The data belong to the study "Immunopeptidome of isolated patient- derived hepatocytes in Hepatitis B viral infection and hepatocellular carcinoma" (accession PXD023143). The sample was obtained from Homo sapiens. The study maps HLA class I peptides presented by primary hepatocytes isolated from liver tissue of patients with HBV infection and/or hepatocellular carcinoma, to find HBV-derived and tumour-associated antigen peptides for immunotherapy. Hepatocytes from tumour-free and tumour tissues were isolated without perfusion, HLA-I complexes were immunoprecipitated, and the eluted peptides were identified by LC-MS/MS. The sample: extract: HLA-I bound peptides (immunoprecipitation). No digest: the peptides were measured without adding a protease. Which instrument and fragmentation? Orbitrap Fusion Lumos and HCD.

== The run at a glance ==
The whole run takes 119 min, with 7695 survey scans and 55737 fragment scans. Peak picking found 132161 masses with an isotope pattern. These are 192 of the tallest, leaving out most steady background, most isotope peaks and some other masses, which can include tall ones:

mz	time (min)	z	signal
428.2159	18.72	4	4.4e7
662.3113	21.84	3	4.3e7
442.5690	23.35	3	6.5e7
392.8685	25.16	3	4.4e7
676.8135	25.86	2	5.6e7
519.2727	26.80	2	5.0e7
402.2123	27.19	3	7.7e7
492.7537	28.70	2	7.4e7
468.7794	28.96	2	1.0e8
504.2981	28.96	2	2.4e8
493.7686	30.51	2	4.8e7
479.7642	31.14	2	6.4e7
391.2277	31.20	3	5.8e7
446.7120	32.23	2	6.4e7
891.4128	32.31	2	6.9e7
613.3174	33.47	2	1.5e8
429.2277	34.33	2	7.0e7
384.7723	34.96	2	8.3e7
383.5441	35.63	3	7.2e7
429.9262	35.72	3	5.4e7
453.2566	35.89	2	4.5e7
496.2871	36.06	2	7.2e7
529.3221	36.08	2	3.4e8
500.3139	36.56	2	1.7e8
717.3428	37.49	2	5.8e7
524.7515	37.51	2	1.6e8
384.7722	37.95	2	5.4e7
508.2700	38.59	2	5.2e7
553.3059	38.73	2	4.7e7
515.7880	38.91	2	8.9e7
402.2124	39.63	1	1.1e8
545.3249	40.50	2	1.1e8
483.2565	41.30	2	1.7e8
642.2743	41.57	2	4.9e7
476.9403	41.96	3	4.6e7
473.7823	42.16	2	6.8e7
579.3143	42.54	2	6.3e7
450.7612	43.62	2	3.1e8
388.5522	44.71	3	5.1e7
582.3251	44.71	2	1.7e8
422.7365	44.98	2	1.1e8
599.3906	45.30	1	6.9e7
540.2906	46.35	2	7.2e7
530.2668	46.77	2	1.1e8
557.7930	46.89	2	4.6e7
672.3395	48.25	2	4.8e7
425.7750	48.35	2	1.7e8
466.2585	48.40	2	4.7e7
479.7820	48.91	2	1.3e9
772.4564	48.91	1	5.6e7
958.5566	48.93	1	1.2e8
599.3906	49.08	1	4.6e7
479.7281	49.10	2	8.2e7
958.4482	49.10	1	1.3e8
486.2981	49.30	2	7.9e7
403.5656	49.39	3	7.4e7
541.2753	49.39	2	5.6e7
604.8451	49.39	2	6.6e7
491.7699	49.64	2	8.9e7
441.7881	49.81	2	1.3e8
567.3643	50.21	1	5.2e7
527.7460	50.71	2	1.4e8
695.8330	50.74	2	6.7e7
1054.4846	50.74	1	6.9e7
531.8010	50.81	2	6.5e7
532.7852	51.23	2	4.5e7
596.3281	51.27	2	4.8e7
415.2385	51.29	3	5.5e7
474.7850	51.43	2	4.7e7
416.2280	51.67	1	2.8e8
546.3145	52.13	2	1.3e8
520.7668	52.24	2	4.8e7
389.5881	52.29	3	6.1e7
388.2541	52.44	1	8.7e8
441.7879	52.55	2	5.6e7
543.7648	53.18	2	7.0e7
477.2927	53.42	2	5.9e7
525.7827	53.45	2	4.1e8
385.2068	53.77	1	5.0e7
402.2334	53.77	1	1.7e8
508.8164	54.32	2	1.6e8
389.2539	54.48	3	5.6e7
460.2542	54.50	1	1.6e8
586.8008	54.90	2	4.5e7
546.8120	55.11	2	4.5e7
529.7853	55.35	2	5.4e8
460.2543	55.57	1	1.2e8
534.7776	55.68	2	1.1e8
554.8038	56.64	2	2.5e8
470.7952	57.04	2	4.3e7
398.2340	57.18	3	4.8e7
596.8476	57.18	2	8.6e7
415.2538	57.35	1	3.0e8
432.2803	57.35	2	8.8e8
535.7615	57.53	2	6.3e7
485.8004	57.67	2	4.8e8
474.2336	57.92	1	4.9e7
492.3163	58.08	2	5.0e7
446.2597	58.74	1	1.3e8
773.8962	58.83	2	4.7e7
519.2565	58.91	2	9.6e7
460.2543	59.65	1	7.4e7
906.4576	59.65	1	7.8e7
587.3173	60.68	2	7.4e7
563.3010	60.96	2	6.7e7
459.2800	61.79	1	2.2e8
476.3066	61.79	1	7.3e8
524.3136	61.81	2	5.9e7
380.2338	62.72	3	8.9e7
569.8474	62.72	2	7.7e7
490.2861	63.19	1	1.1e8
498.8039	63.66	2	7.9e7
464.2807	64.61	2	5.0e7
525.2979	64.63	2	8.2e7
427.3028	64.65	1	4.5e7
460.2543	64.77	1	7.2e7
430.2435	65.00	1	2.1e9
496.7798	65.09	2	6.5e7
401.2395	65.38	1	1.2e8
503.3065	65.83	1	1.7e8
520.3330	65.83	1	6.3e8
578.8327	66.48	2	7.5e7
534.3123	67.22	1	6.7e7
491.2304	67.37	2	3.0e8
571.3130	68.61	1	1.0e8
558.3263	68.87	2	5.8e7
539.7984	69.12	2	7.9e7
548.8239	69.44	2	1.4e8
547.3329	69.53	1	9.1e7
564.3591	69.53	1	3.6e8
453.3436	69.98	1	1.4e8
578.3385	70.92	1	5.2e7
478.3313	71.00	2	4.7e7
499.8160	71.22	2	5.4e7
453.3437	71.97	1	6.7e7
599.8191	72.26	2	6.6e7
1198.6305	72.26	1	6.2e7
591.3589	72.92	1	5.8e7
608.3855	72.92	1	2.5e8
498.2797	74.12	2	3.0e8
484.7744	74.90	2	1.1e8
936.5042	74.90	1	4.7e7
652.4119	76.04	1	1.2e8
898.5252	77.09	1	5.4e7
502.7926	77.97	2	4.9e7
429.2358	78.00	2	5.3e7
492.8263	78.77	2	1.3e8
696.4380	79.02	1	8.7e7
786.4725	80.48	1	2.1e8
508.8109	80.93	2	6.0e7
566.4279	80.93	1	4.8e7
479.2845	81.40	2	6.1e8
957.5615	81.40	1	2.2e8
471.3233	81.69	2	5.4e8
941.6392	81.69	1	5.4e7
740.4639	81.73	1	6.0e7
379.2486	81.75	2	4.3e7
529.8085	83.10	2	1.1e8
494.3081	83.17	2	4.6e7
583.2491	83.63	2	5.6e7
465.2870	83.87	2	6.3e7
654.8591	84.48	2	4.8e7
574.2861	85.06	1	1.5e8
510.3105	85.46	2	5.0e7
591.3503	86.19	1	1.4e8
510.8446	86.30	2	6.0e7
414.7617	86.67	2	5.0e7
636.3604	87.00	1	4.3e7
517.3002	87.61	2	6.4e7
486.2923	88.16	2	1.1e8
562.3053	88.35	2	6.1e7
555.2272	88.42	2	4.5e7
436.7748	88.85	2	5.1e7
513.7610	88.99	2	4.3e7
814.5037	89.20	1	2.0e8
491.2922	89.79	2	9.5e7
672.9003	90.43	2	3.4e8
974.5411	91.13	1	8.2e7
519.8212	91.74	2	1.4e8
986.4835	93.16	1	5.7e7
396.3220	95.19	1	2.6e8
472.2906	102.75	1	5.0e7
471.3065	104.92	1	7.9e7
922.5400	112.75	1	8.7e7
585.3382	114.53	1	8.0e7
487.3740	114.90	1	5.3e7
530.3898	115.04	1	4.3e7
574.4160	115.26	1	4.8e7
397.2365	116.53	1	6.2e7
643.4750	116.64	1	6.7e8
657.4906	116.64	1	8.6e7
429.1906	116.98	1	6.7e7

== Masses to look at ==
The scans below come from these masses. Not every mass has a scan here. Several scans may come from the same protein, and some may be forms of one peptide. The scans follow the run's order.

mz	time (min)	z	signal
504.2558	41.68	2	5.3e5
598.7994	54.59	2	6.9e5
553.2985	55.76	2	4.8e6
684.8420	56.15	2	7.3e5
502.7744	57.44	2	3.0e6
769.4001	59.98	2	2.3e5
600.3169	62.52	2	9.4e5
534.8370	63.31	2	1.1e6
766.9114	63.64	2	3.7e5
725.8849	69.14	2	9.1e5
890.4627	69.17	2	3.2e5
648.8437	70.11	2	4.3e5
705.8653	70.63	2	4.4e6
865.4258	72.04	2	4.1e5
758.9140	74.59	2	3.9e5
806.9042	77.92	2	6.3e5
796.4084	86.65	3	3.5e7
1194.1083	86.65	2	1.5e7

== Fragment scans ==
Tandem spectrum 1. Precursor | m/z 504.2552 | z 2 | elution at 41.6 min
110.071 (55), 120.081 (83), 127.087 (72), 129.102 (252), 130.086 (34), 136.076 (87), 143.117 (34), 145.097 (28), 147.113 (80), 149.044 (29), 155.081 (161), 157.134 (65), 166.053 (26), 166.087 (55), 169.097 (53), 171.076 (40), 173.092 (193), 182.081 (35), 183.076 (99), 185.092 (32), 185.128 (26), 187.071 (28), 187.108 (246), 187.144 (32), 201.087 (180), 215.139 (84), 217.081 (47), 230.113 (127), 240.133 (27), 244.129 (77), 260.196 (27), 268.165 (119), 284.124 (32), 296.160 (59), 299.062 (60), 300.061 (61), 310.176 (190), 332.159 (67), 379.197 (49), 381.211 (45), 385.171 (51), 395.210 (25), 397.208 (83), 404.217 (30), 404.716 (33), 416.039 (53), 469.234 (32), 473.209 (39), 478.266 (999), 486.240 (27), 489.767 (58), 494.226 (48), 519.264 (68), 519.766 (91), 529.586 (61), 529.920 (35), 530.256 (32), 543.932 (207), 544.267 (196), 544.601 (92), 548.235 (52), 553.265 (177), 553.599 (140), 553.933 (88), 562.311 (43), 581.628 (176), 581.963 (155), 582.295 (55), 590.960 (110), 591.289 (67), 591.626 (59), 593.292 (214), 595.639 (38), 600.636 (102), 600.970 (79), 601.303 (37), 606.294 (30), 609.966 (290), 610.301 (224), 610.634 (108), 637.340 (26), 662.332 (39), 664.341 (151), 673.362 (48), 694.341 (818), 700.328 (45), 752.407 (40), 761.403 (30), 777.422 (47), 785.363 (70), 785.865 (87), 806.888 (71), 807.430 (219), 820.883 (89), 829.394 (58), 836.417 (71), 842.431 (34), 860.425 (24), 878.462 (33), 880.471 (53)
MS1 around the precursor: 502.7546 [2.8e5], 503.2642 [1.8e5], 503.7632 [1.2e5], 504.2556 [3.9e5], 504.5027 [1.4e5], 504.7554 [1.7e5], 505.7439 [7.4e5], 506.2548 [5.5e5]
Peptide: EAITDPAYK
How sure: 99%
Source protein: Carbamoyl-phosphate synthase [ammonia], mitochondrial (CPS1, P31327)
Ion assignments: y(1)-H2O 129.102 | y(1)-NH3 130.086 | imm. Y 136.076 | y(1) 147.113 | a(2) 173.092 | b(2)-H2O 183.076 | b(2) 201.087 | internal DPA 284.124 | b(3)-H2O 296.160 | y(2) 310.176 | internal PAY 332.159 | y(3) 381.211 | internal TDPA 385.171 | y(7)-H2O(2+) 395.210 | b(4)-H2O 397.208 | y(7)(2+) 404.217 | y(4) 478.266 | y(5) 593.292 | y(6) 694.341 | y(7) 807.430 | y(8) 878.462

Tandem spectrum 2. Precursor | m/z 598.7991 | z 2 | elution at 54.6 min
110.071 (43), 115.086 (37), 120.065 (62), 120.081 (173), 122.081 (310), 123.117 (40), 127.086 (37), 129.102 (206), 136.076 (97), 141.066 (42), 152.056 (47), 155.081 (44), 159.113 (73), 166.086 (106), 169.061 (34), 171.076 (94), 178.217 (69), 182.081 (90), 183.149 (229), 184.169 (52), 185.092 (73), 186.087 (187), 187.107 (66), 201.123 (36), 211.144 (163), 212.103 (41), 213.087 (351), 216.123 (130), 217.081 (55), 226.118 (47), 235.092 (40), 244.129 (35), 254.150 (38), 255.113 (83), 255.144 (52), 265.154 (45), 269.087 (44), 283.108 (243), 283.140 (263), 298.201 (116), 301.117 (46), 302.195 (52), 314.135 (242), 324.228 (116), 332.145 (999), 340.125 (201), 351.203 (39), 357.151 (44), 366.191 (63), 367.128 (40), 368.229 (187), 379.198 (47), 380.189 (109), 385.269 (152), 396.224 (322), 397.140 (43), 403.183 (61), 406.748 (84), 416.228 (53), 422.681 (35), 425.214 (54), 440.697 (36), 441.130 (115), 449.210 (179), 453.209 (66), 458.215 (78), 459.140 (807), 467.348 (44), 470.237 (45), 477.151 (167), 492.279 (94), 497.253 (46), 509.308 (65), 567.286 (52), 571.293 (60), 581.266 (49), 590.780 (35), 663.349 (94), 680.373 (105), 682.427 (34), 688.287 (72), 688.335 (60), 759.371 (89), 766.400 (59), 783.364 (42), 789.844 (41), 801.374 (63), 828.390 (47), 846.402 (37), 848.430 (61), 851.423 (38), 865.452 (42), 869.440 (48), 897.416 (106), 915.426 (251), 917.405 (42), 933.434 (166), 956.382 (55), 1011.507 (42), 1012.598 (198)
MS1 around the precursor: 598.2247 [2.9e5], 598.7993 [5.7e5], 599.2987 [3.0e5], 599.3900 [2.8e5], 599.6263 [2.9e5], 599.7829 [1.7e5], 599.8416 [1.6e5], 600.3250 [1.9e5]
Peptide: ANPIIGNGGAPDT
How sure: 99%
Source protein: Carbamoyl-phosphate synthase [ammonia], mitochondrial (CPS1, P31327)
Ion assignments: y(1) 120.065 | b(2)-NH3 169.061 | b(2) 186.087 | y(2)-H2O 217.081 | internal GAP 226.118 | y(2) 235.092 | a(3) 255.144 | b(3) 283.140 | y(3)-H2O 314.135 | internal PII 324.228 | y(3) 332.145 | a(4) 368.229 | b(4)-NH3 379.198 | b(4) 396.224 | y(4) 403.183 | b(5)-NH3 492.279 | b(5) 509.308 | b(7)-NH3 663.349 | b(7) 680.373 | y(8) 688.287 | y(9)-H2O 783.364 | y(9) 801.374 | b(10)-NH3 848.430 | b(10) 865.452 | y(11) 1011.507

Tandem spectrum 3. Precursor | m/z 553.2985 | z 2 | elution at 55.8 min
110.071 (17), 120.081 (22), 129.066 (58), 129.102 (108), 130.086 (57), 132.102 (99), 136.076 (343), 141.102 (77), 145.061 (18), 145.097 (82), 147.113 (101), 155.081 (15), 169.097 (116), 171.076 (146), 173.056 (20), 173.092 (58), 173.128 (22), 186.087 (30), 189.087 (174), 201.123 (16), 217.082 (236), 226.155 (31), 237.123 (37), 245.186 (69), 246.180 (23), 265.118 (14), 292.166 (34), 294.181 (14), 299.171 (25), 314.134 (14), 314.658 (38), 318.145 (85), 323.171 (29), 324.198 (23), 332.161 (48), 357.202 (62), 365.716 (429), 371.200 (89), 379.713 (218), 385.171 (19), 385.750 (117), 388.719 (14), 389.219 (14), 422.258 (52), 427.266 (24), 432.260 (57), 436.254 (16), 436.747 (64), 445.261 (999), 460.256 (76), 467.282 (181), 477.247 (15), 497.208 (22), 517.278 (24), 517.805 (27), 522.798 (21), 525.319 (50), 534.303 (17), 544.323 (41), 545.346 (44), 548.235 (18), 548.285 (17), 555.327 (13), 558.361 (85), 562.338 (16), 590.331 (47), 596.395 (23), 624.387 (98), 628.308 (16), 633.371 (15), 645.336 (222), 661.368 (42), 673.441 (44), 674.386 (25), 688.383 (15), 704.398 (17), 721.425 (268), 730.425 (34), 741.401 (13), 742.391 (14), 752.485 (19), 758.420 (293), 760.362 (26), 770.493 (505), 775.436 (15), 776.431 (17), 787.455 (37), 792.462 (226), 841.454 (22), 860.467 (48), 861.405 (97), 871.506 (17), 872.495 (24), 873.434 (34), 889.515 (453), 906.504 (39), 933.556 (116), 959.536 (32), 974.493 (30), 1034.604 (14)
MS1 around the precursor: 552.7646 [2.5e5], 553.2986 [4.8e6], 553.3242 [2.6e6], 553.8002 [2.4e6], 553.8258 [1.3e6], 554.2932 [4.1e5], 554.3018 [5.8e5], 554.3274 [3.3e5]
Peptide: TDPAYKGQIL
How sure: 99%
Source protein: Carbamoyl-phosphate synthase [ammonia], mitochondrial (CPS1, P31327)
Ion assignments: y(1) 132.102 | imm. Y 136.076 | internal PA-CO 141.102 | internal PA 169.097 | internal GQ 186.087 | a(2) 189.087 | b(2) 217.082 | y(2) 245.186 | internal YK 292.166 | internal GQI 299.171 | b(3) 314.134 | internal PAY 332.161 | b(4) 385.171 | internal KGQI 427.266 | y(8)-NH3(2+) 436.747 | y(8)(2+) 445.261 | internal PAYK 460.256 | internal YKGQ 477.247 | internal PAYKG 517.278 | b(5) 548.235 | y(5) 558.361 | internal PAYKGQ 645.336 | y(6)-NH3 704.398 | y(6) 721.425 | y(7)-NH3 775.436 | y(7) 792.462 | b(8) 861.405 | y(8)-NH3 872.495 | y(8) 889.515 | b(9) 974.493
Probably co-isolated: ATYPKIWVK (2+), giving y(1) 147.113 | b(2) 173.092 | y(2) 246.180 | y(3) 432.260 | y(4) 545.346 | y(5) 673.441 | b(6) 674.386 | y(6) 770.493 | b(7) 860.467 | y(7) 933.556 | b(8) 959.536 | y(8) 1034.604

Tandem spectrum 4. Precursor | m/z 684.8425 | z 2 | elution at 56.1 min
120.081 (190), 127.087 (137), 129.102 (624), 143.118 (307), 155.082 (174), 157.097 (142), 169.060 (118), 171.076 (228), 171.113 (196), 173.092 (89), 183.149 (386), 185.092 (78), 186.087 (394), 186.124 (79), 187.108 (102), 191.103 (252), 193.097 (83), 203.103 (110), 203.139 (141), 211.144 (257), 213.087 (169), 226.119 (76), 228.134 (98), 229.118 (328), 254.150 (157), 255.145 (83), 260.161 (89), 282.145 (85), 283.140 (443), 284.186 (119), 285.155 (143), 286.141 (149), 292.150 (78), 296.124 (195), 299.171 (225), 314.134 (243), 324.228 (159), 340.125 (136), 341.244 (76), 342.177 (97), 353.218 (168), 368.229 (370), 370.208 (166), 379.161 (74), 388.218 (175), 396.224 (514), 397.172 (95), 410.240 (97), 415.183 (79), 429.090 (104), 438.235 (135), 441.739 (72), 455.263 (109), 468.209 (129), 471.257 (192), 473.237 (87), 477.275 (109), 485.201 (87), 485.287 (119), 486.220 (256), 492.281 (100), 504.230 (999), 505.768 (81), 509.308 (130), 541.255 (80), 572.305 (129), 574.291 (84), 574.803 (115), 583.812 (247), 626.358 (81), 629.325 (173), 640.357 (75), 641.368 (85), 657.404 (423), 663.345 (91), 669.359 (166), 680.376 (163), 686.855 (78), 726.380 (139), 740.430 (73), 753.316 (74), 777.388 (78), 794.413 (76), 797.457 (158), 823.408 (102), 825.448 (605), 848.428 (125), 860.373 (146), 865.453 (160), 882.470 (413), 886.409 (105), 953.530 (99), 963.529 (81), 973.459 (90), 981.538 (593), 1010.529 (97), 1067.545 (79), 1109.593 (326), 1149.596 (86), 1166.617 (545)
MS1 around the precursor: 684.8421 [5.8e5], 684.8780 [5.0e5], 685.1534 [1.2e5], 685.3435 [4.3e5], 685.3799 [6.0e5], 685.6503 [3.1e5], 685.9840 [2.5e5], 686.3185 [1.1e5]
Relative to scan 2, this peptide measures about 172.09 Da heavier. Shared peaks include scan 2's b(2), b(3), b(4), b(5), b(7) and b(10). Shifted by that mass: scan 2's y(1) to 292.150 (y(3) here), y(3) to 504.230 (y(5) here), y(8) to 860.373 (y(10) here), y(9) to 973.459 (y(11) here).
Peptide: ANPIIGNGGAPDTTA
How sure: 99%
Source protein: Carbamoyl-phosphate synthase [ammonia], mitochondrial (CPS1, P31327)
Ion assignments: b(2)-NH3 169.060 | y(2)-H2O 173.092 | b(2) 186.087 | y(2) 191.103 | internal GAP 226.119 | a(3) 255.145 | b(3) 283.140 | internal IGN 285.155 | y(3) 292.150 | internal PDT-H2O 296.124 | internal PDT 314.134 | internal PII 324.228 | internal IGNG 342.177 | a(4) 368.229 | b(4) 396.224 | internal PDTT 415.183 | y(5)-H2O 486.220 | b(5)-NH3 492.281 | y(5) 504.230 | b(5) 509.308 | b(7)-NH3 663.345 | b(7) 680.376 | b(9)-NH3 777.388 | b(9) 794.413 | b(10)-NH3 848.428 | y(10) 860.373 | b(10) 865.453 | y(11) 973.459

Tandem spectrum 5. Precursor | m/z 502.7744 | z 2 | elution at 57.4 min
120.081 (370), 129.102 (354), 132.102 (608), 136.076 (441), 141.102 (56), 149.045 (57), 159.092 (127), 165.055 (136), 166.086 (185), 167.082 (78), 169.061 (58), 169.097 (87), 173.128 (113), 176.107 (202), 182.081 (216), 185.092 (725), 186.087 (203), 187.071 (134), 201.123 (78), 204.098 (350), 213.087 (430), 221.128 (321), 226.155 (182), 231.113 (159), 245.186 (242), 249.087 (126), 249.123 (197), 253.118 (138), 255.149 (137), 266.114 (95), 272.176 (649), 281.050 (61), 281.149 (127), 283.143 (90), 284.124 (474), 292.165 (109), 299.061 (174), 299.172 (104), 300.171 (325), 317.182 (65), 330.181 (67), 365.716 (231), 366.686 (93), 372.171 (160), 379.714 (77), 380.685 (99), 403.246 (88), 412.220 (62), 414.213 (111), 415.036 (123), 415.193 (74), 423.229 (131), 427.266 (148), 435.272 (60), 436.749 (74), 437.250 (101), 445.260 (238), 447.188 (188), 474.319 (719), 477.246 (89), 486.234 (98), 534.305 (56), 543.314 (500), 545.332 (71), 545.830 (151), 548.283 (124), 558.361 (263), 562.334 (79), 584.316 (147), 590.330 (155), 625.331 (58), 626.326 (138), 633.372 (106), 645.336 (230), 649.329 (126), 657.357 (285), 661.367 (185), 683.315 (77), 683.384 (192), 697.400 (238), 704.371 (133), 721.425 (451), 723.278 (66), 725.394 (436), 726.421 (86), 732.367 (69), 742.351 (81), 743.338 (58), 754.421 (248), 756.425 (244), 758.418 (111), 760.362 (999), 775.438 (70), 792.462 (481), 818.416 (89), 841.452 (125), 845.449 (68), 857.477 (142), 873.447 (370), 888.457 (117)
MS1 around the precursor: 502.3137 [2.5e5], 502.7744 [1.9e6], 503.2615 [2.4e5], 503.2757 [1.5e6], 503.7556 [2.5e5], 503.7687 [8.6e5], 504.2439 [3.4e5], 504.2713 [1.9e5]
Compared with scan 3, the neutral mass is about 101.05 Da lighter. Shared peaks include that scan's y(1), y(2), y(5), y(6), y(7) and y(8)(2+). Shifted by that mass: scan 3's b(3) to 213.087 (b(2) here), b(4) to 284.124 (b(3) here), b(5) to 447.188 (b(4) here), b(8) to 760.362 (b(7) here), b(9) to 873.447 (b(8) here).
Peptide: DPAYKGQIL
How sure: 99%
Source protein: Carbamoyl-phosphate synthase [ammonia], mitochondrial (CPS1, P31327)
Ion assignments: y(1) 132.102 | imm. Y 136.076 | a(2) 185.092 | b(2) 213.087 | y(2) 245.186 | b(3)-H2O 266.114 | b(3) 284.124 | internal GQI 299.172 | b(7)-NH3(2+) 372.171 | b(7)(2+) 380.685 | internal KGQI 427.266 | y(8)-NH3(2+) 436.749 | y(8)(2+) 445.260 | b(4) 447.188 | internal YKGQ 477.246 | y(5) 558.361 | internal PAYKGQ 645.336 | y(6) 721.425 | a(7) 732.367 | b(7)-H2O 742.351 | b(7)-NH3 743.338 | b(7) 760.362 | y(7)-NH3 775.438 | y(7) 792.462 | a(8) 845.449 | b(8) 873.447

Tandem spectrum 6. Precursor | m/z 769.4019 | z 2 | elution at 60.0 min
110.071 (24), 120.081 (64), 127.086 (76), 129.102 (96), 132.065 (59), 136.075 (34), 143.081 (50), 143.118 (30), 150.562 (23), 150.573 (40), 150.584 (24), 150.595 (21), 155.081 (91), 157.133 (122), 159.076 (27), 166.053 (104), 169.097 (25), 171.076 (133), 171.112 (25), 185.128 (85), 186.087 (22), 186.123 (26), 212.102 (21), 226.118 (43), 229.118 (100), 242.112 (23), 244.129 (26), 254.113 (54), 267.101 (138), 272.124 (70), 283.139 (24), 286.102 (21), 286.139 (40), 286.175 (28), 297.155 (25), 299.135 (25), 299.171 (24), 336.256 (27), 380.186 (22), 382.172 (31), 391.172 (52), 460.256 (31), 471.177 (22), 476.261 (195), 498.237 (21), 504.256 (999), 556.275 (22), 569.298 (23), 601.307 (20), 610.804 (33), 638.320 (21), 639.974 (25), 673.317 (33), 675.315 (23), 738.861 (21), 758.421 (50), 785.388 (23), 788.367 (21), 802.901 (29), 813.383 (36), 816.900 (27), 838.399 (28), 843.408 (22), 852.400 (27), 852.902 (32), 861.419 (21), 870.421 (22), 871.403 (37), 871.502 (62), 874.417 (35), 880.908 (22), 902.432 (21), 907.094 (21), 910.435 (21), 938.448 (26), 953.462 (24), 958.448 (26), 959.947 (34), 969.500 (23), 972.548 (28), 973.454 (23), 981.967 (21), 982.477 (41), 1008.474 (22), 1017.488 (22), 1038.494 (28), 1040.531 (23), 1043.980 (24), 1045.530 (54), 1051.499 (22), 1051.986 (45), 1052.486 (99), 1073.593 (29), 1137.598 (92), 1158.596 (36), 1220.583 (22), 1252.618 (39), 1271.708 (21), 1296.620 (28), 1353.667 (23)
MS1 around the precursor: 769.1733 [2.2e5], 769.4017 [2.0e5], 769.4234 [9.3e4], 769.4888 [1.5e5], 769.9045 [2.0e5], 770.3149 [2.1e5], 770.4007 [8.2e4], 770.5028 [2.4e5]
Peptide: AITDPAYKGQILTM[+15.9949]
How sure: 99%
Source protein: Carbamoyl-phosphate synthase [ammonia], mitochondrial (CPS1, P31327)
Ion assignments: imm. Y 136.075 | a(2) 157.133 | y(1) 166.053 | b(2) 185.128 | y(2) 267.101 | b(3) 286.175 | internal GQI 299.171 | y(3) 380.186 | internal PAYK 460.256 | y(8)-H2O(2+) 476.261 | b(6) 569.298 | b(8)-NH3 843.408 | y(8) 969.500 | y(9) 1040.531 | b(10) 1045.530 | y(10)-CH4SO 1073.593 | y(10) 1137.598 | b(11) 1158.596 | y(11) 1252.618 | b(12) 1271.708 | y(12) 1353.667

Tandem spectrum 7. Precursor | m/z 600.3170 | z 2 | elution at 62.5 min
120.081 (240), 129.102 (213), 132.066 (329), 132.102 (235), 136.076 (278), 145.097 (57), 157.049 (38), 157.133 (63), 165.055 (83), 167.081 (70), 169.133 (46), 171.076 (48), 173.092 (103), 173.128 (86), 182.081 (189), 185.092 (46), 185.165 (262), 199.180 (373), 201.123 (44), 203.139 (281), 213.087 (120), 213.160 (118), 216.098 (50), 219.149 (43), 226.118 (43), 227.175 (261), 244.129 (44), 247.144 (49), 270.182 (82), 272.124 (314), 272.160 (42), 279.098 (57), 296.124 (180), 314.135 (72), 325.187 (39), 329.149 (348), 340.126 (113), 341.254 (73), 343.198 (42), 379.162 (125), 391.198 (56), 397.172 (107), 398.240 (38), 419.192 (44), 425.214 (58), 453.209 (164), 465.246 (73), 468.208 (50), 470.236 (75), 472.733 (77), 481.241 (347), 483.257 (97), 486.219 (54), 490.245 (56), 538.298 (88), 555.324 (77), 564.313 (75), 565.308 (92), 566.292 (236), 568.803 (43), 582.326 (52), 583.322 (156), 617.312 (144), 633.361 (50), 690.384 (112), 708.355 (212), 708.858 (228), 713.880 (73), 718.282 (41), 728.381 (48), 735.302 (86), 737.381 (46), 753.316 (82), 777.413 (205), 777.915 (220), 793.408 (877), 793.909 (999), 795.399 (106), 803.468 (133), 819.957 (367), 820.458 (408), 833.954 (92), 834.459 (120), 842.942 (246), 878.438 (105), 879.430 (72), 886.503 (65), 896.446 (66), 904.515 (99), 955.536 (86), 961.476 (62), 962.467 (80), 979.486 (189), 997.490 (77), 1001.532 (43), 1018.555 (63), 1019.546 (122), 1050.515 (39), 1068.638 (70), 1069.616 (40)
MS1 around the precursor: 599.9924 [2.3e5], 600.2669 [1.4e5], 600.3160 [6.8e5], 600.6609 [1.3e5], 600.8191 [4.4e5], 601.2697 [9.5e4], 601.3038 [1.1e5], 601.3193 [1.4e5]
Peptide: IIGNGGAPDTTAL
How sure: 99%
Source protein: Carbamoyl-phosphate synthase [ammonia], mitochondrial (CPS1, P31327)
Ion assignments: y(1) 132.102 | a(2) 199.180 | y(2) 203.139 | b(2) 227.175 | b(4) 398.240 | a(7) 555.324 | b(7)-H2O 565.308 | b(7)-NH3 566.292 | b(7) 583.322 | y(6) 617.312 | b(9) 795.399 | b(10)-H2O 878.438 | b(10) 896.446 | b(11)-H2O 979.486 | b(11) 997.490 | b(12)-H2O 1050.515

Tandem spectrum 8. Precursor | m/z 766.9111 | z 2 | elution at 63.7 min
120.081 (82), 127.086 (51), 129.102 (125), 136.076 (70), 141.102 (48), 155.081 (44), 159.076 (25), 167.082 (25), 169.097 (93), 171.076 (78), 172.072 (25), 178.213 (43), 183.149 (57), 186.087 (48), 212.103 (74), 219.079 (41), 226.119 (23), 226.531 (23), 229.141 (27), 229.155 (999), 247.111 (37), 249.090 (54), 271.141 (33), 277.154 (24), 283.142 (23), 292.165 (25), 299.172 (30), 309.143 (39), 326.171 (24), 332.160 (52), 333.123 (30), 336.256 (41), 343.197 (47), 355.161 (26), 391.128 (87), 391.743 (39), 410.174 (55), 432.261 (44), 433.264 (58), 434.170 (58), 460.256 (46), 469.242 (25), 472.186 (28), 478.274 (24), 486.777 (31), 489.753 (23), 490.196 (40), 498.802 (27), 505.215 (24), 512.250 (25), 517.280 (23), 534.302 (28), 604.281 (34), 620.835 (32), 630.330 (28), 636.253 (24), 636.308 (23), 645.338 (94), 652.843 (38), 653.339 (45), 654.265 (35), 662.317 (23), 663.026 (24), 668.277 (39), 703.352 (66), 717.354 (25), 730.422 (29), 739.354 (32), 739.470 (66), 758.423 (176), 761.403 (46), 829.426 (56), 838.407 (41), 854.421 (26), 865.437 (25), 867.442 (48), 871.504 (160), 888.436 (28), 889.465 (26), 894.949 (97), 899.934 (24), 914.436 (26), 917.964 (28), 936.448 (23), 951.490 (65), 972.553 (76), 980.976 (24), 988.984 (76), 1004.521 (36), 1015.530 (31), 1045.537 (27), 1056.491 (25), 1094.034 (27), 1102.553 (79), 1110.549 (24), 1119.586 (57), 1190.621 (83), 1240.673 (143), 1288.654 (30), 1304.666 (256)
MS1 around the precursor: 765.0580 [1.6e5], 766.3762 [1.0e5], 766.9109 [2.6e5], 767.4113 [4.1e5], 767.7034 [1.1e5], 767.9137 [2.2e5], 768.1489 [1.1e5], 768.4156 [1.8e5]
Peptide: PAYKGQILTM[+15.9949]ANPI
How sure: 99%
Source protein: Carbamoyl-phosphate synthase [ammonia], mitochondrial (CPS1, P31327)
Ion assignments: imm. Y 136.076 | a(2) 141.102 | b(2) 169.097 | internal GQ 186.087 | internal NP 212.103 | internal M[+15.9949]A 219.079 | y(2) 229.155 | internal TM[+15.9949] 249.090 | internal ANP 283.142 | internal YK 292.165 | internal GQI 299.172 | y(3)-NH3 326.171 | b(3) 332.160 | internal M[+15.9949]AN 333.123 | y(3) 343.197 | a(4) 432.261 | internal TM[+15.9949]AN 434.170 | b(4) 460.256 | b(9)(2+) 486.777 | b(5) 517.280 | b(6) 645.338 | b(12)(2+) 652.843 | b(12)(2+) 13C 653.339 | y(6) 662.317 | a(7) 730.422 | b(7) 758.423 | b(8) 871.504 | b(9) 972.553 | b(10)-NH3 1102.553 | b(10) 1119.586 | b(11) 1190.621 | b(12)-CH4SO 1240.673 | b(12) 1304.666

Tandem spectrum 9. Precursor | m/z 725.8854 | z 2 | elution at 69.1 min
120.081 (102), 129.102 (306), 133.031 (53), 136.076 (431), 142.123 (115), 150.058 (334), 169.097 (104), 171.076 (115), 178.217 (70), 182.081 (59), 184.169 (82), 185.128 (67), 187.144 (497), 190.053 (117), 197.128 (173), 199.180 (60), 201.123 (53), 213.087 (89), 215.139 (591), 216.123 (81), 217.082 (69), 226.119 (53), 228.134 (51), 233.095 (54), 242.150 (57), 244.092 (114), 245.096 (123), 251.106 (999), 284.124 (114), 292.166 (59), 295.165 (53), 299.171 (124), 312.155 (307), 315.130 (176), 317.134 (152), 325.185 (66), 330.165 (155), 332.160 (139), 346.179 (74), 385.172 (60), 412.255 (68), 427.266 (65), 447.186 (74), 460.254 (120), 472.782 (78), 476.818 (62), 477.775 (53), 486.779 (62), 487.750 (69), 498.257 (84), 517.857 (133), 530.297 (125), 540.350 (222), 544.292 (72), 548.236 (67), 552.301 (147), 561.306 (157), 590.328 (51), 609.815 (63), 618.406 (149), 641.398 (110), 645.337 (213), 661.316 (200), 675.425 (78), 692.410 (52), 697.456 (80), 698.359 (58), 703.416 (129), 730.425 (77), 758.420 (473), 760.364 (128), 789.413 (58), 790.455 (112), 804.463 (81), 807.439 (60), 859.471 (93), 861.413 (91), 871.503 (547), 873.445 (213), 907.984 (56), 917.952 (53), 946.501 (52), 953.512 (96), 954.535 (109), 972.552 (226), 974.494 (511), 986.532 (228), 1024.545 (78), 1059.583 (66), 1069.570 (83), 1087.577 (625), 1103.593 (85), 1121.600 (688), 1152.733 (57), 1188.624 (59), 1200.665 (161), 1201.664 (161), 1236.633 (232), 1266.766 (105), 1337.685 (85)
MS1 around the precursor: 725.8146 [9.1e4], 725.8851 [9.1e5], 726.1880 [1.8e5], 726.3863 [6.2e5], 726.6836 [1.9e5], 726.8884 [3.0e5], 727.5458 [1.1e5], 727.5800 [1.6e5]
Peptide: ITDPAYKGQILTM
How sure: 99%
Source protein: Carbamoyl-phosphate synthase [ammonia], mitochondrial (CPS1, P31327)
Ion assignments: imm. Y 136.076 | y(1) 150.058 | internal PA 169.097 | a(2) 187.144 | b(2)-H2O 197.128 | internal DP 213.087 | b(2) 215.139 | internal TD 217.082 | y(2)-H2O 233.095 | internal QI 242.150 | y(2) 251.106 | internal DPA 284.124 | internal YK 292.166 | internal GQI 299.171 | b(3)-H2O 312.155 | b(3) 330.165 | internal PAY 332.160 | y(3)-H2O 346.179 | internal TDPA 385.172 | internal GQIL 412.255 | internal KGQI 427.266 | internal DPAY 447.186 | internal PAYK 460.254 | b(9)(2+) 487.750 | b(5) 498.257 | b(10)(2+) 544.292 | y(10)-H2O(2+) 552.301 | y(10)(2+) 561.306 | y(11)-H2O(2+) 609.815 | internal PAYKGQ 645.337 | b(6) 661.316 | b(7) 789.413 | y(7) 790.455 | a(9) 946.501 | y(8) 953.512 | b(9) 974.494 | y(9) 1024.545 | a(10) 1059.583 | b(10)-H2O 1069.570 | b(10) 1087.577 | y(10)-H2O 1103.593 | y(10) 1121.600 | b(11) 1200.665 | b(11) 13C 1201.664 | y(11) 1236.633 | y(12) 1337.685

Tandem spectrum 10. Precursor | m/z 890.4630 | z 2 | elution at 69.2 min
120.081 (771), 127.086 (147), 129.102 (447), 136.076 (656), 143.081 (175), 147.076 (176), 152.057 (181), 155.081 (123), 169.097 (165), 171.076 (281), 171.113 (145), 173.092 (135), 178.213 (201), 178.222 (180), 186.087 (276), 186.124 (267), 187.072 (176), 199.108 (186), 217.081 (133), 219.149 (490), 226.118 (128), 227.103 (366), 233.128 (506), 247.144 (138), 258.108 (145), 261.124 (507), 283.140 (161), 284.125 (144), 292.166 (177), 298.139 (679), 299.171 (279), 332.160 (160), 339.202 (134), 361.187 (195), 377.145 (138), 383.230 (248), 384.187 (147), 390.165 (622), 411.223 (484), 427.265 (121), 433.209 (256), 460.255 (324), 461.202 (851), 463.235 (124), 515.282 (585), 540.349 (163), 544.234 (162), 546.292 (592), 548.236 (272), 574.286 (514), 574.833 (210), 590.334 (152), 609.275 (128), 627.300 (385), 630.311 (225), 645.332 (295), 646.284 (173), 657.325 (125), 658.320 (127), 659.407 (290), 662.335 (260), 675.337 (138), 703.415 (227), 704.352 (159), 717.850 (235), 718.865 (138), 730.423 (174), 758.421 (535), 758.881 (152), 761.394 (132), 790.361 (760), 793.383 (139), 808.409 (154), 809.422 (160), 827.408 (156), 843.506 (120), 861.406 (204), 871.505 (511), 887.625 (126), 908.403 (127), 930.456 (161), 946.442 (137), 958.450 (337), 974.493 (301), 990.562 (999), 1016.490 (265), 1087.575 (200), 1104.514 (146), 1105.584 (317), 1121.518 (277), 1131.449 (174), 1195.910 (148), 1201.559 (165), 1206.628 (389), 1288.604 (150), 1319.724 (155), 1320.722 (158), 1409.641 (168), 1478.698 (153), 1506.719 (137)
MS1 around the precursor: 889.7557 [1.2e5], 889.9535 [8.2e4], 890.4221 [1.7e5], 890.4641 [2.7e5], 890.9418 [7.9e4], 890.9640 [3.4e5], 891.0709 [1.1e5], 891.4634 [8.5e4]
Peptide: YPEAITDPAYKGQILT
How sure: 98%
Source protein: Carbamoyl-phosphate synthase [ammonia], mitochondrial (CPS1, P31327)
Ion assignments: imm. Y 136.076 | a(2) 233.128 | b(2) 261.124 | internal DPA 284.125 | internal PEA 298.139 | internal GQI 299.171 | internal PAY 332.160 | b(3) 390.165 | internal PEAI 411.223 | internal KGQI 427.265 | a(4) 433.209 | internal PAYK 460.255 | b(4) 461.202 | a(5) 546.292 | b(5) 574.286 | internal PEAITD 627.300 | internal PAYKGQ 645.332 | b(6)-H2O 657.325 | y(6) 659.407 | b(6) 675.337 | b(13)(2+) 717.850 | b(7) 790.361 | a(9) 930.456 | b(9) 958.450 | y(9) 990.562 | y(10)-H2O 1087.575 | y(10) 1105.584 | b(10) 1121.518 | y(11) 1206.628 | b(12)-H2O 1288.604 | y(12) 1319.724 | y(12) 13C 1320.722

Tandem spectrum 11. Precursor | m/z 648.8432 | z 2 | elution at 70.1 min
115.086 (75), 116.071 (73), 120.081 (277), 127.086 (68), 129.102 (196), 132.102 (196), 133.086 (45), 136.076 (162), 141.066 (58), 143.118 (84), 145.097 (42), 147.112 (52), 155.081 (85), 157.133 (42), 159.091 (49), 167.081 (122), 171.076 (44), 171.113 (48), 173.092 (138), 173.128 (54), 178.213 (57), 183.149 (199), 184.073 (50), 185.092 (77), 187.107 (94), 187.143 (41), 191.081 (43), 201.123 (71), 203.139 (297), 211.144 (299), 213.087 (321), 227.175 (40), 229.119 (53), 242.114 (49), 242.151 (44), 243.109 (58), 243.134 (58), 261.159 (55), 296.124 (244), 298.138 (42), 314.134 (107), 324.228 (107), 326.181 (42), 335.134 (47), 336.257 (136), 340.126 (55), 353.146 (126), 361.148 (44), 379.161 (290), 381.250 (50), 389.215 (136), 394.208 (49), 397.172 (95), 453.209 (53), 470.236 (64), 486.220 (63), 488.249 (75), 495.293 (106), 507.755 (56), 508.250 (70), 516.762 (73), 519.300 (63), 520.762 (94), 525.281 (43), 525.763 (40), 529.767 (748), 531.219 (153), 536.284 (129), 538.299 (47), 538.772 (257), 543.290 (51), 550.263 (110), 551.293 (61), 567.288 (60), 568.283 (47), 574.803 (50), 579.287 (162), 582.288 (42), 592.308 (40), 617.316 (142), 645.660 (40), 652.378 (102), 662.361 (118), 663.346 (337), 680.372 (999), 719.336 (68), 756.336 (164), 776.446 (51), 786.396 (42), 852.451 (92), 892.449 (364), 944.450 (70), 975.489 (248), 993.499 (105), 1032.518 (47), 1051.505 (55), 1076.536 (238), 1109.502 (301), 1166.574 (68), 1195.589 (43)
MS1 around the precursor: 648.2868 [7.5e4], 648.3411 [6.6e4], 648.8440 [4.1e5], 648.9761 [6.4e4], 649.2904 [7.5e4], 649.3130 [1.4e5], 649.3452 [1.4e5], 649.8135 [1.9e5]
Compared with scan 7, the neutral mass is about 97.05 Da heavier. Recurring here: that scan's y(1), y(2) and y(6). Shifted by that mass: scan 7's b(2) to 324.228 (b(3) here), b(4) to 495.293 (b(5) here), b(7) to 680.372 (b(8) here), b(9) to 892.449 (b(10) here), b(10) to 993.499 (b(11) here).
Peptide: PIIGNGGAPDTTAL
How sure: 99%
Source protein: Carbamoyl-phosphate synthase [ammonia], mitochondrial (CPS1, P31327)
Ion assignments: y(1) 132.102 | a(2) 183.149 | y(2) 203.139 | b(2) 211.144 | internal PDT-H2O 296.124 | internal PDT 314.134 | b(3) 324.228 | b(4) 381.250 | internal PDTTA 486.220 | b(5) 495.293 | b(7)-NH3 592.308 | y(6) 617.316 | a(8) 652.378 | b(8)-H2O 662.361 | b(8)-NH3 663.346 | b(8) 680.372 | b(10) 892.449 | b(11)-H2O 975.489 | b(11) 993.499 | b(12)-H2O 1076.536

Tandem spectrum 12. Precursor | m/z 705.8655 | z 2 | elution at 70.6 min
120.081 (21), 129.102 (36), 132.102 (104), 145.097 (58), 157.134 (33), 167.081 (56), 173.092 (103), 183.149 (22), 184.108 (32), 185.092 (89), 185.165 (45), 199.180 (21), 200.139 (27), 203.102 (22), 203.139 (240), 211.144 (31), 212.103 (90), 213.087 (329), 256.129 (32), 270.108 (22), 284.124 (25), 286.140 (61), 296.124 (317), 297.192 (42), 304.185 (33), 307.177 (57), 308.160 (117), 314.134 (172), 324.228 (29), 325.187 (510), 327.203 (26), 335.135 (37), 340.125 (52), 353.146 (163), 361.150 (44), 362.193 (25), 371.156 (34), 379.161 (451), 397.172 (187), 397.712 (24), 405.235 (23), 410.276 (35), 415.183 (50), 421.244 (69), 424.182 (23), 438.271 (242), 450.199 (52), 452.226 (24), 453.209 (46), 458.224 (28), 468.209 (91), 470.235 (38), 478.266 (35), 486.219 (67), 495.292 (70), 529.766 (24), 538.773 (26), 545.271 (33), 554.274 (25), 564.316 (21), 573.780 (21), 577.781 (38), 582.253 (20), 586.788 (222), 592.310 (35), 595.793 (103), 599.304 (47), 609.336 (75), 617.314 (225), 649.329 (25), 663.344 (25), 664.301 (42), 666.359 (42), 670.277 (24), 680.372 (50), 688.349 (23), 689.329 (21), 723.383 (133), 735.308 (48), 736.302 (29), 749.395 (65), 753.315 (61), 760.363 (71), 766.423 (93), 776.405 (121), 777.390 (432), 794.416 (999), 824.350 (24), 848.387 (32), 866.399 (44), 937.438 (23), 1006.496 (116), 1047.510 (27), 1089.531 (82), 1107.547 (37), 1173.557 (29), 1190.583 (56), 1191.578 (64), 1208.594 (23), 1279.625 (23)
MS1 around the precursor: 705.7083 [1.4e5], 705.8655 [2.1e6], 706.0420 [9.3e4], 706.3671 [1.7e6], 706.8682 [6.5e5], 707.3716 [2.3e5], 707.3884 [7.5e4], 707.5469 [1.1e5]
Against scan 11, this peptide measures about 114.04 Da heavier. Recurring here: scan 11's y(1), y(2) and y(6). Shifted by that mass: that scan's b(2) to 325.187 (b(3) here), b(3) to 438.271 (b(4) here), b(4) to 495.292 (b(5) here), b(5) to 609.336 (b(6) here), b(8) to 794.416 (b(9) here).
Peptide: NPIIGNGGAPDTTAL
How sure: 99%
Source protein: Carbamoyl-phosphate synthase [ammonia], mitochondrial (CPS1, P31327)
Ion assignments: y(1) 132.102 | internal TA-CO 145.097 | internal TA 173.092 | internal PI-CO 183.149 | a(2) 184.108 | internal PD-CO 185.092 | internal TT 203.102 | y(2) 203.139 | internal PI 211.144 | b(2) 212.103 | internal PD 213.087 | internal APD 284.124 | internal PDT-H2O 296.124 | a(3) 297.192 | y(3) 304.185 | b(3)-H2O 307.177 | b(3)-NH3 308.160 | internal PDT 314.134 | internal PII 324.228 | b(3) 325.187 | y(4) 405.235 | a(4) 410.276 | internal PDTT 415.183 | b(4)-NH3 421.244 | b(4) 438.271 | b(5)-NH3 478.266 | internal PDTTA 486.219 | b(5) 495.292 | b(6)-NH3 592.310 | y(6)-H2O 599.304 | b(6) 609.336 | y(6) 617.314 | b(7)-NH3 649.329 | b(7) 666.359 | y(7) 688.349 | b(8) 723.383 | a(9) 766.423 | b(9)-H2O 776.405 | b(9)-NH3 777.390 | b(9) 794.416 | b(11) 1006.496 | b(12)-H2O 1089.531 | b(12) 1107.547 | b(13)-H2O 1190.583 | b(13)-H2O 13C 1191.578 | b(13) 1208.594 | b(14) 1279.625

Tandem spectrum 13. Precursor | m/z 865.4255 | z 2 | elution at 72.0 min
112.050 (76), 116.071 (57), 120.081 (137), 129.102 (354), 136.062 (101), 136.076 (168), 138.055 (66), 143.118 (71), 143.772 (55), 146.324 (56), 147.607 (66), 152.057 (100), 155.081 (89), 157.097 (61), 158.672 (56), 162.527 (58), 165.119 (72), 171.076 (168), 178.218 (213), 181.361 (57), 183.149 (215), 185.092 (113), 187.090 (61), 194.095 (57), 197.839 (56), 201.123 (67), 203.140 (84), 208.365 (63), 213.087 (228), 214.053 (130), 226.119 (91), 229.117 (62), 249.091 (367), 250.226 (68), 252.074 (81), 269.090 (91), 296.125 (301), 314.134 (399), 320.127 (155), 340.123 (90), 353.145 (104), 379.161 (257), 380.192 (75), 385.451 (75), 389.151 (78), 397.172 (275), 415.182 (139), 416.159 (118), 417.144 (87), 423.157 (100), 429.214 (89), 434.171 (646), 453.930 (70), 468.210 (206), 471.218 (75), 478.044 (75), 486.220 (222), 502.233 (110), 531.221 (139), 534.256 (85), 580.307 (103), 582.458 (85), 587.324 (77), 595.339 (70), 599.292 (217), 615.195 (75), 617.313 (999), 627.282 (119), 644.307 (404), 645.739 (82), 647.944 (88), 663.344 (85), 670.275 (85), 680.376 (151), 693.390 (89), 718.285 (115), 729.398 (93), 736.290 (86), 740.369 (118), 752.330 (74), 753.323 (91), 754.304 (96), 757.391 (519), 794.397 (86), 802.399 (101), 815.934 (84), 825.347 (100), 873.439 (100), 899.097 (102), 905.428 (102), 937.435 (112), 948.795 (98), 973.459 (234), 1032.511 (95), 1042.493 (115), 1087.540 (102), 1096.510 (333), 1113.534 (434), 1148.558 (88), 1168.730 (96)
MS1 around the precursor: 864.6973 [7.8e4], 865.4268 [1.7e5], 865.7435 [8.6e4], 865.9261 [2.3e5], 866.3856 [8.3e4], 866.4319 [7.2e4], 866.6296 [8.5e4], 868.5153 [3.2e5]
Against scan 12, the neutral mass is about 319.12 Da heavier. The peaks in common include that scan's y(2) and y(6). Moved by the same mass: scan 12's b(2) to 531.221 (b(5) here), b(3) to 644.307 (b(6) here), b(4) to 757.391 (b(7) here), b(8) to 1042.493 (b(11) here), b(9) to 1113.534 (b(12) here).
Peptide: TM[+15.9949]ANPIIGNGGAPDTTAL
How sure: 99%
Source protein: Carbamoyl-phosphate synthase [ammonia], mitochondrial (CPS1, P31327)
Ion assignments: b(2)-CH4SO 185.092 | y(2) 203.140 | internal GAP 226.119 | b(2) 249.091 | internal PDT-H2O 296.125 | internal PDT 314.134 | b(3) 320.127 | internal PDTT 415.182 | b(4)-H2O 416.159 | b(4)-NH3 417.144 | b(4) 434.171 | internal PDTTA 486.220 | b(5) 531.221 | b(6)-CH4SO 580.307 | y(6) 617.313 | b(6)-NH3 627.282 | b(6) 644.307 | b(7)-CH4SO 693.390 | a(7) 729.398 | b(7)-NH3 740.369 | b(7) 757.391 | y(9) 802.399 | y(11) 973.459 | b(11) 1042.493 | b(12)-NH3 1096.510 | b(12) 1113.534

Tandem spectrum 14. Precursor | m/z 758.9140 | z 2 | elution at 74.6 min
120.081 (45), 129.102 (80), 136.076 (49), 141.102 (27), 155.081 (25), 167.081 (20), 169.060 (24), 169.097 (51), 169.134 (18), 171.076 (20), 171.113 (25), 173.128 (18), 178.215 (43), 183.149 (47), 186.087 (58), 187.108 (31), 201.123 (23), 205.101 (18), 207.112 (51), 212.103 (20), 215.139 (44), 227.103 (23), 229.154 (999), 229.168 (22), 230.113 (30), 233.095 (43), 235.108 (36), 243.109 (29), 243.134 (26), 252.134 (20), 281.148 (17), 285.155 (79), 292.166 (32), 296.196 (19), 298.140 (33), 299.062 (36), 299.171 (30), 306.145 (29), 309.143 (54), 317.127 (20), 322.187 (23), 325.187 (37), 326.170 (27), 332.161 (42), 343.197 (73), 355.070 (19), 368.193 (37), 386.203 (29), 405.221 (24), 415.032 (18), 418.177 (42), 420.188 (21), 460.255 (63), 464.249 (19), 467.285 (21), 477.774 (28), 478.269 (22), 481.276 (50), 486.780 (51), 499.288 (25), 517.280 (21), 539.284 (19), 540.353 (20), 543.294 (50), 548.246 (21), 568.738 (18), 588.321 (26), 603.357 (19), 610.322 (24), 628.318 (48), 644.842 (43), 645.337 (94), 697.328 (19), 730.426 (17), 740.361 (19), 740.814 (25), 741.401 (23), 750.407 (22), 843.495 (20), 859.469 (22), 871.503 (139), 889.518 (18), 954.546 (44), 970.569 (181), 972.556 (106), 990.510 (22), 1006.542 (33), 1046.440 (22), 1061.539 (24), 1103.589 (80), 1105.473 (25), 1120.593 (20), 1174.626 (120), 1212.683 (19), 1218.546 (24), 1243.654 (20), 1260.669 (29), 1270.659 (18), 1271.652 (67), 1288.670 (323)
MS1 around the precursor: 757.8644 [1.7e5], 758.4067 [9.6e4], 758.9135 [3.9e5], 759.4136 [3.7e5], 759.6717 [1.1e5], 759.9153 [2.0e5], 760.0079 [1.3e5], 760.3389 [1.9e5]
Against scan 8, the neutral mass is about 15.99 Da lighter. The peaks in common include scan 8's b(4), b(5), b(6), b(8), b(9), b(9)(2+), y(2) and y(3). Moved by the same mass, divided by the ion's charge: scan 8's b(10) to 1103.589, b(11) to 1174.626, b(12) to 1288.670, b(12)(2+) to 644.842.
Peptide: PAYKGQILTMANPI
How sure: 99%
Source protein: Carbamoyl-phosphate synthase [ammonia], mitochondrial (CPS1, P31327)
Ion assignments: imm. Y 136.076 | a(2) 141.102 | b(2) 169.097 | internal GQ 186.087 | internal TM-CO 205.101 | internal AY-CO 207.112 | internal NP 212.103 | internal LT 215.139 | y(2) 229.154 | internal TM 233.095 | internal AY 235.108 | internal YK 292.166 | internal GQI 299.171 | internal MAN 317.127 | y(3)-H2O 325.187 | y(3)-NH3 326.170 | b(3) 332.161 | y(3) 343.197 | internal TMAN 418.177 | b(4) 460.255 | b(9)-H2O(2+) 477.774 | b(9)-NH3(2+) 478.269 | b(9)(2+) 486.780 | b(5) 517.280 | b(10)-H2O(2+) 543.294 | b(12)(2+) 644.842 | b(6) 645.337 | b(7)-NH3 741.401 | p-NH3(2+) 750.407 | b(8) 871.503 | b(9)-H2O 954.546 | b(9) 972.556 | b(10) 1103.589 | b(11) 1174.626 | a(12) 1260.669 | b(12)-H2O 1270.659 | b(12)-NH3 1271.652 | b(12) 1288.670

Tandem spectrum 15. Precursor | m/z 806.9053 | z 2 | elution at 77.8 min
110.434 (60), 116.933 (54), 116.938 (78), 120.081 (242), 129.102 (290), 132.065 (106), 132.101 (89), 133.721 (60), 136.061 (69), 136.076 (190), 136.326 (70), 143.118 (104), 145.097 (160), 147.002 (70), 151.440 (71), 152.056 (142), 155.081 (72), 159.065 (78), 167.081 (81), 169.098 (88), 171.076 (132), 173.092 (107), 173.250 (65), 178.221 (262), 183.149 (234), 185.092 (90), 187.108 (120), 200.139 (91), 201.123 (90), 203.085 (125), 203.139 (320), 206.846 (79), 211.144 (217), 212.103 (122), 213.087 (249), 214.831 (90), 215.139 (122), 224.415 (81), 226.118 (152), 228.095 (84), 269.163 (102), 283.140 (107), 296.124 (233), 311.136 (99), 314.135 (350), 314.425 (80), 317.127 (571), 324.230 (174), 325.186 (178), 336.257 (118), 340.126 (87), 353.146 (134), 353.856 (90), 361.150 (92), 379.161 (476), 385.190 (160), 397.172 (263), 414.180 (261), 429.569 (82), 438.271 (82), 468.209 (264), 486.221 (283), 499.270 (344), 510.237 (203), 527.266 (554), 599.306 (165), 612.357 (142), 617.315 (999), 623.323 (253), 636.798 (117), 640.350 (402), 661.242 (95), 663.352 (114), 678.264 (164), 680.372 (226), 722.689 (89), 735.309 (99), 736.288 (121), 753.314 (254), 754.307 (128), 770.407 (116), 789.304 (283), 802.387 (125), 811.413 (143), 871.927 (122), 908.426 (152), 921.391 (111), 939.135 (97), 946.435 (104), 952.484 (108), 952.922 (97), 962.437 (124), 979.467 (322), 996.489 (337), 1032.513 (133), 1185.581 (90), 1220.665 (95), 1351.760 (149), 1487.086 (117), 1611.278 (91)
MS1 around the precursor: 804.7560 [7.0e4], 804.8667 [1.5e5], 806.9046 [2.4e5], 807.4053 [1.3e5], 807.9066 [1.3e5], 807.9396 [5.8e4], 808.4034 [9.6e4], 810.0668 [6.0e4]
Relative to scan 12, this peptide measures about 202.08 Da heavier. Shared peaks include scan 12's y(1), y(2) and y(6). Shifted by that mass: that scan's b(2) to 414.180 (b(4) here), b(3) to 527.266 (b(5) here), b(4) to 640.350 (b(6) here), b(6) to 811.413 (b(8) here), b(9) to 996.489 (b(11) here).
Peptide: MANPIIGNGGAPDTTAL
How sure: 99%
Source protein: Carbamoyl-phosphate synthase [ammonia], mitochondrial (CPS1, P31327)
Ion assignments: y(1) 132.101 | b(2) 203.085 | y(2) 203.139 | internal GAP 226.118 | internal ANP 283.140 | internal PDT-H2O 296.124 | internal PDT 314.135 | b(3) 317.127 | internal PII 324.230 | internal NPI 325.186 | b(4) 414.180 | internal NPII 438.271 | internal PDTTA 486.221 | a(5) 499.270 | b(5)-NH3 510.237 | b(5) 527.266 | y(6)-H2O 599.306 | a(6) 612.357 | y(6) 617.315 | b(6)-NH3 623.323 | b(6) 640.350 | y(9) 802.387 | b(8) 811.413 | b(10)-NH3 908.426 | b(11)-NH3 979.467 | b(11) 996.489

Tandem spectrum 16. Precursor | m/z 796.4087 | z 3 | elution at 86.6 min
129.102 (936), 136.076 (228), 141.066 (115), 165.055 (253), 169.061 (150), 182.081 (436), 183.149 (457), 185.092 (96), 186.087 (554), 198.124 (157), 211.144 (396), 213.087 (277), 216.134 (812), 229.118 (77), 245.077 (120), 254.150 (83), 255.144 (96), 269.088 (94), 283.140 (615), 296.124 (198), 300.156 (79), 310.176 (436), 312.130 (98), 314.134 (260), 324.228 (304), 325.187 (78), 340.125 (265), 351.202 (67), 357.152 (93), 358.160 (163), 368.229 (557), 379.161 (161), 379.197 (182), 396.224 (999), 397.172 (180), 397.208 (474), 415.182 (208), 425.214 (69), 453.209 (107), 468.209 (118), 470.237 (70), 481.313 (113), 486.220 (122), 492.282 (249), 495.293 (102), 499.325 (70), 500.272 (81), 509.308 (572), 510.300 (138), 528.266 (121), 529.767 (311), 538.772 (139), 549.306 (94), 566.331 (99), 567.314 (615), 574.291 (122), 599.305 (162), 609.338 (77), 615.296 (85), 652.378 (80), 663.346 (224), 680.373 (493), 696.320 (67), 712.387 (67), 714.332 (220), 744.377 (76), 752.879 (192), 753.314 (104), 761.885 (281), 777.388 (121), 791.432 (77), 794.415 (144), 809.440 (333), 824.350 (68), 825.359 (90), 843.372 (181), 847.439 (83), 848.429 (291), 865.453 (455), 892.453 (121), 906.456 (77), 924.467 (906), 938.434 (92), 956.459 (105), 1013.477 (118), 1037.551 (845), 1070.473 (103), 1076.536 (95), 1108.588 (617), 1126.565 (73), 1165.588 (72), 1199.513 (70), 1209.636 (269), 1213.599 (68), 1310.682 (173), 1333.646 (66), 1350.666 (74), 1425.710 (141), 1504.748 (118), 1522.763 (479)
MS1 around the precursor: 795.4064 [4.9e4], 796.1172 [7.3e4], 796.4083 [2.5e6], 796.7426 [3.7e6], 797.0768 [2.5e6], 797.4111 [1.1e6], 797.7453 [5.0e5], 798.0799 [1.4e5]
Compared with scan 4, this peptide measures about 1018.53 Da heavier. The peaks in common include scan 4's b(2), b(3), b(4), b(5), b(7), b(9) and b(10). Shifted by that mass: that scan's y(2) to 1209.636 (y(11) here), y(3) to 1310.682 (y(12) here), y(5) to 1522.763 (y(14) here).
Peptide: ANPIIGNGGAPDTTALDELGLSKY
How sure: 99%
Source protein: Carbamoyl-phosphate synthase [ammonia], mitochondrial (CPS1, P31327)
Ion assignments: imm. Y 136.076 | b(2)-NH3 169.061 | y(1) 182.081 | internal PI-CO 183.149 | internal PD-CO 185.092 | b(2) 186.087 | internal SK-H2O 198.124 | internal PI 211.144 | internal PD 213.087 | internal SK 216.134 | internal LD 229.118 | internal DE 245.077 | a(3) 255.144 | b(3) 283.140 | internal PDT-H2O 296.124 | internal ALD 300.156 | y(2) 310.176 | internal PDT 314.134 | internal PII 324.228 | internal NPI 325.187 | internal LDE 358.160 | a(4) 368.229 | b(4)-NH3 379.197 | b(4) 396.224 | y(3) 397.208 | internal PDTT 415.182 | a(5) 481.313 | internal PDTTA 486.220 | b(5)-NH3 492.282 | internal PIIGN 495.293 | b(5) 509.308 | b(6)-NH3 549.306 | b(6) 566.331 | y(5) 567.314 | internal PDTTAL 599.305 | a(7) 652.378 | b(7)-NH3 663.346 | b(7) 680.373 | y(14)-H2O(2+) 752.879 | y(14)(2+) 761.885 | b(9)-NH3 777.388 | y(7)-H2O 791.432 | b(9) 794.415 | y(7) 809.440 | b(10)-H2O 847.439 | b(10)-NH3 848.429 | b(10) 865.453 | y(8)-H2O 906.456 | y(8) 924.467 | y(9) 1037.551 | y(10) 1108.588 | y(11) 1209.636 | y(12) 1310.682 | b(15)-NH3 1333.646 | b(15) 1350.666 | y(13) 1425.710 | y(14)-H2O 1504.748 | y(14) 1522.763

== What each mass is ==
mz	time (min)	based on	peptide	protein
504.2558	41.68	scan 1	EAITDPAYK	CPS1
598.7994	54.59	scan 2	ANPIIGNGGAPDT	CPS1
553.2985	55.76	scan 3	TDPAYKGQIL	CPS1
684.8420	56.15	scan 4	ANPIIGNGGAPDTTA	CPS1
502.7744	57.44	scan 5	DPAYKGQIL	CPS1
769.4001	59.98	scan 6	AITDPAYKGQILTM[+15.9949]	CPS1
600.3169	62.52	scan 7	IIGNGGAPDTTAL	CPS1
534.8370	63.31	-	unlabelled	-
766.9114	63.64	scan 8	PAYKGQILTM[+15.9949]ANPI	CPS1
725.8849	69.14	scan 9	ITDPAYKGQILTM	CPS1
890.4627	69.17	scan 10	YPEAITDPAYKGQILT	CPS1
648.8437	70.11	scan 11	PIIGNGGAPDTTAL	CPS1
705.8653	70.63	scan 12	NPIIGNGGAPDTTAL	CPS1
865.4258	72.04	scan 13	TM[+15.9949]ANPIIGNGGAPDTTAL	CPS1
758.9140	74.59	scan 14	PAYKGQILTMANPI	CPS1
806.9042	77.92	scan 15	MANPIIGNGGAPDTTAL	CPS1
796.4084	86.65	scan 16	ANPIIGNGGAPDTTALDELGLSKY	CPS1
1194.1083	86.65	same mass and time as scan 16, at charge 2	ANPIIGNGGAPDTTALDELGLSKY	CPS1

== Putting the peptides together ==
- Scans 1, 2, 3, 4, 5, 6, 7, 8, 9, 10, 11, 12, 13, 14, 15 and 16: 15 peptides of Carbamoyl-phosphate synthase [ammonia], mitochondrial (CPS1, P31327). These scans cover residues 80-120 of its 1500 residues.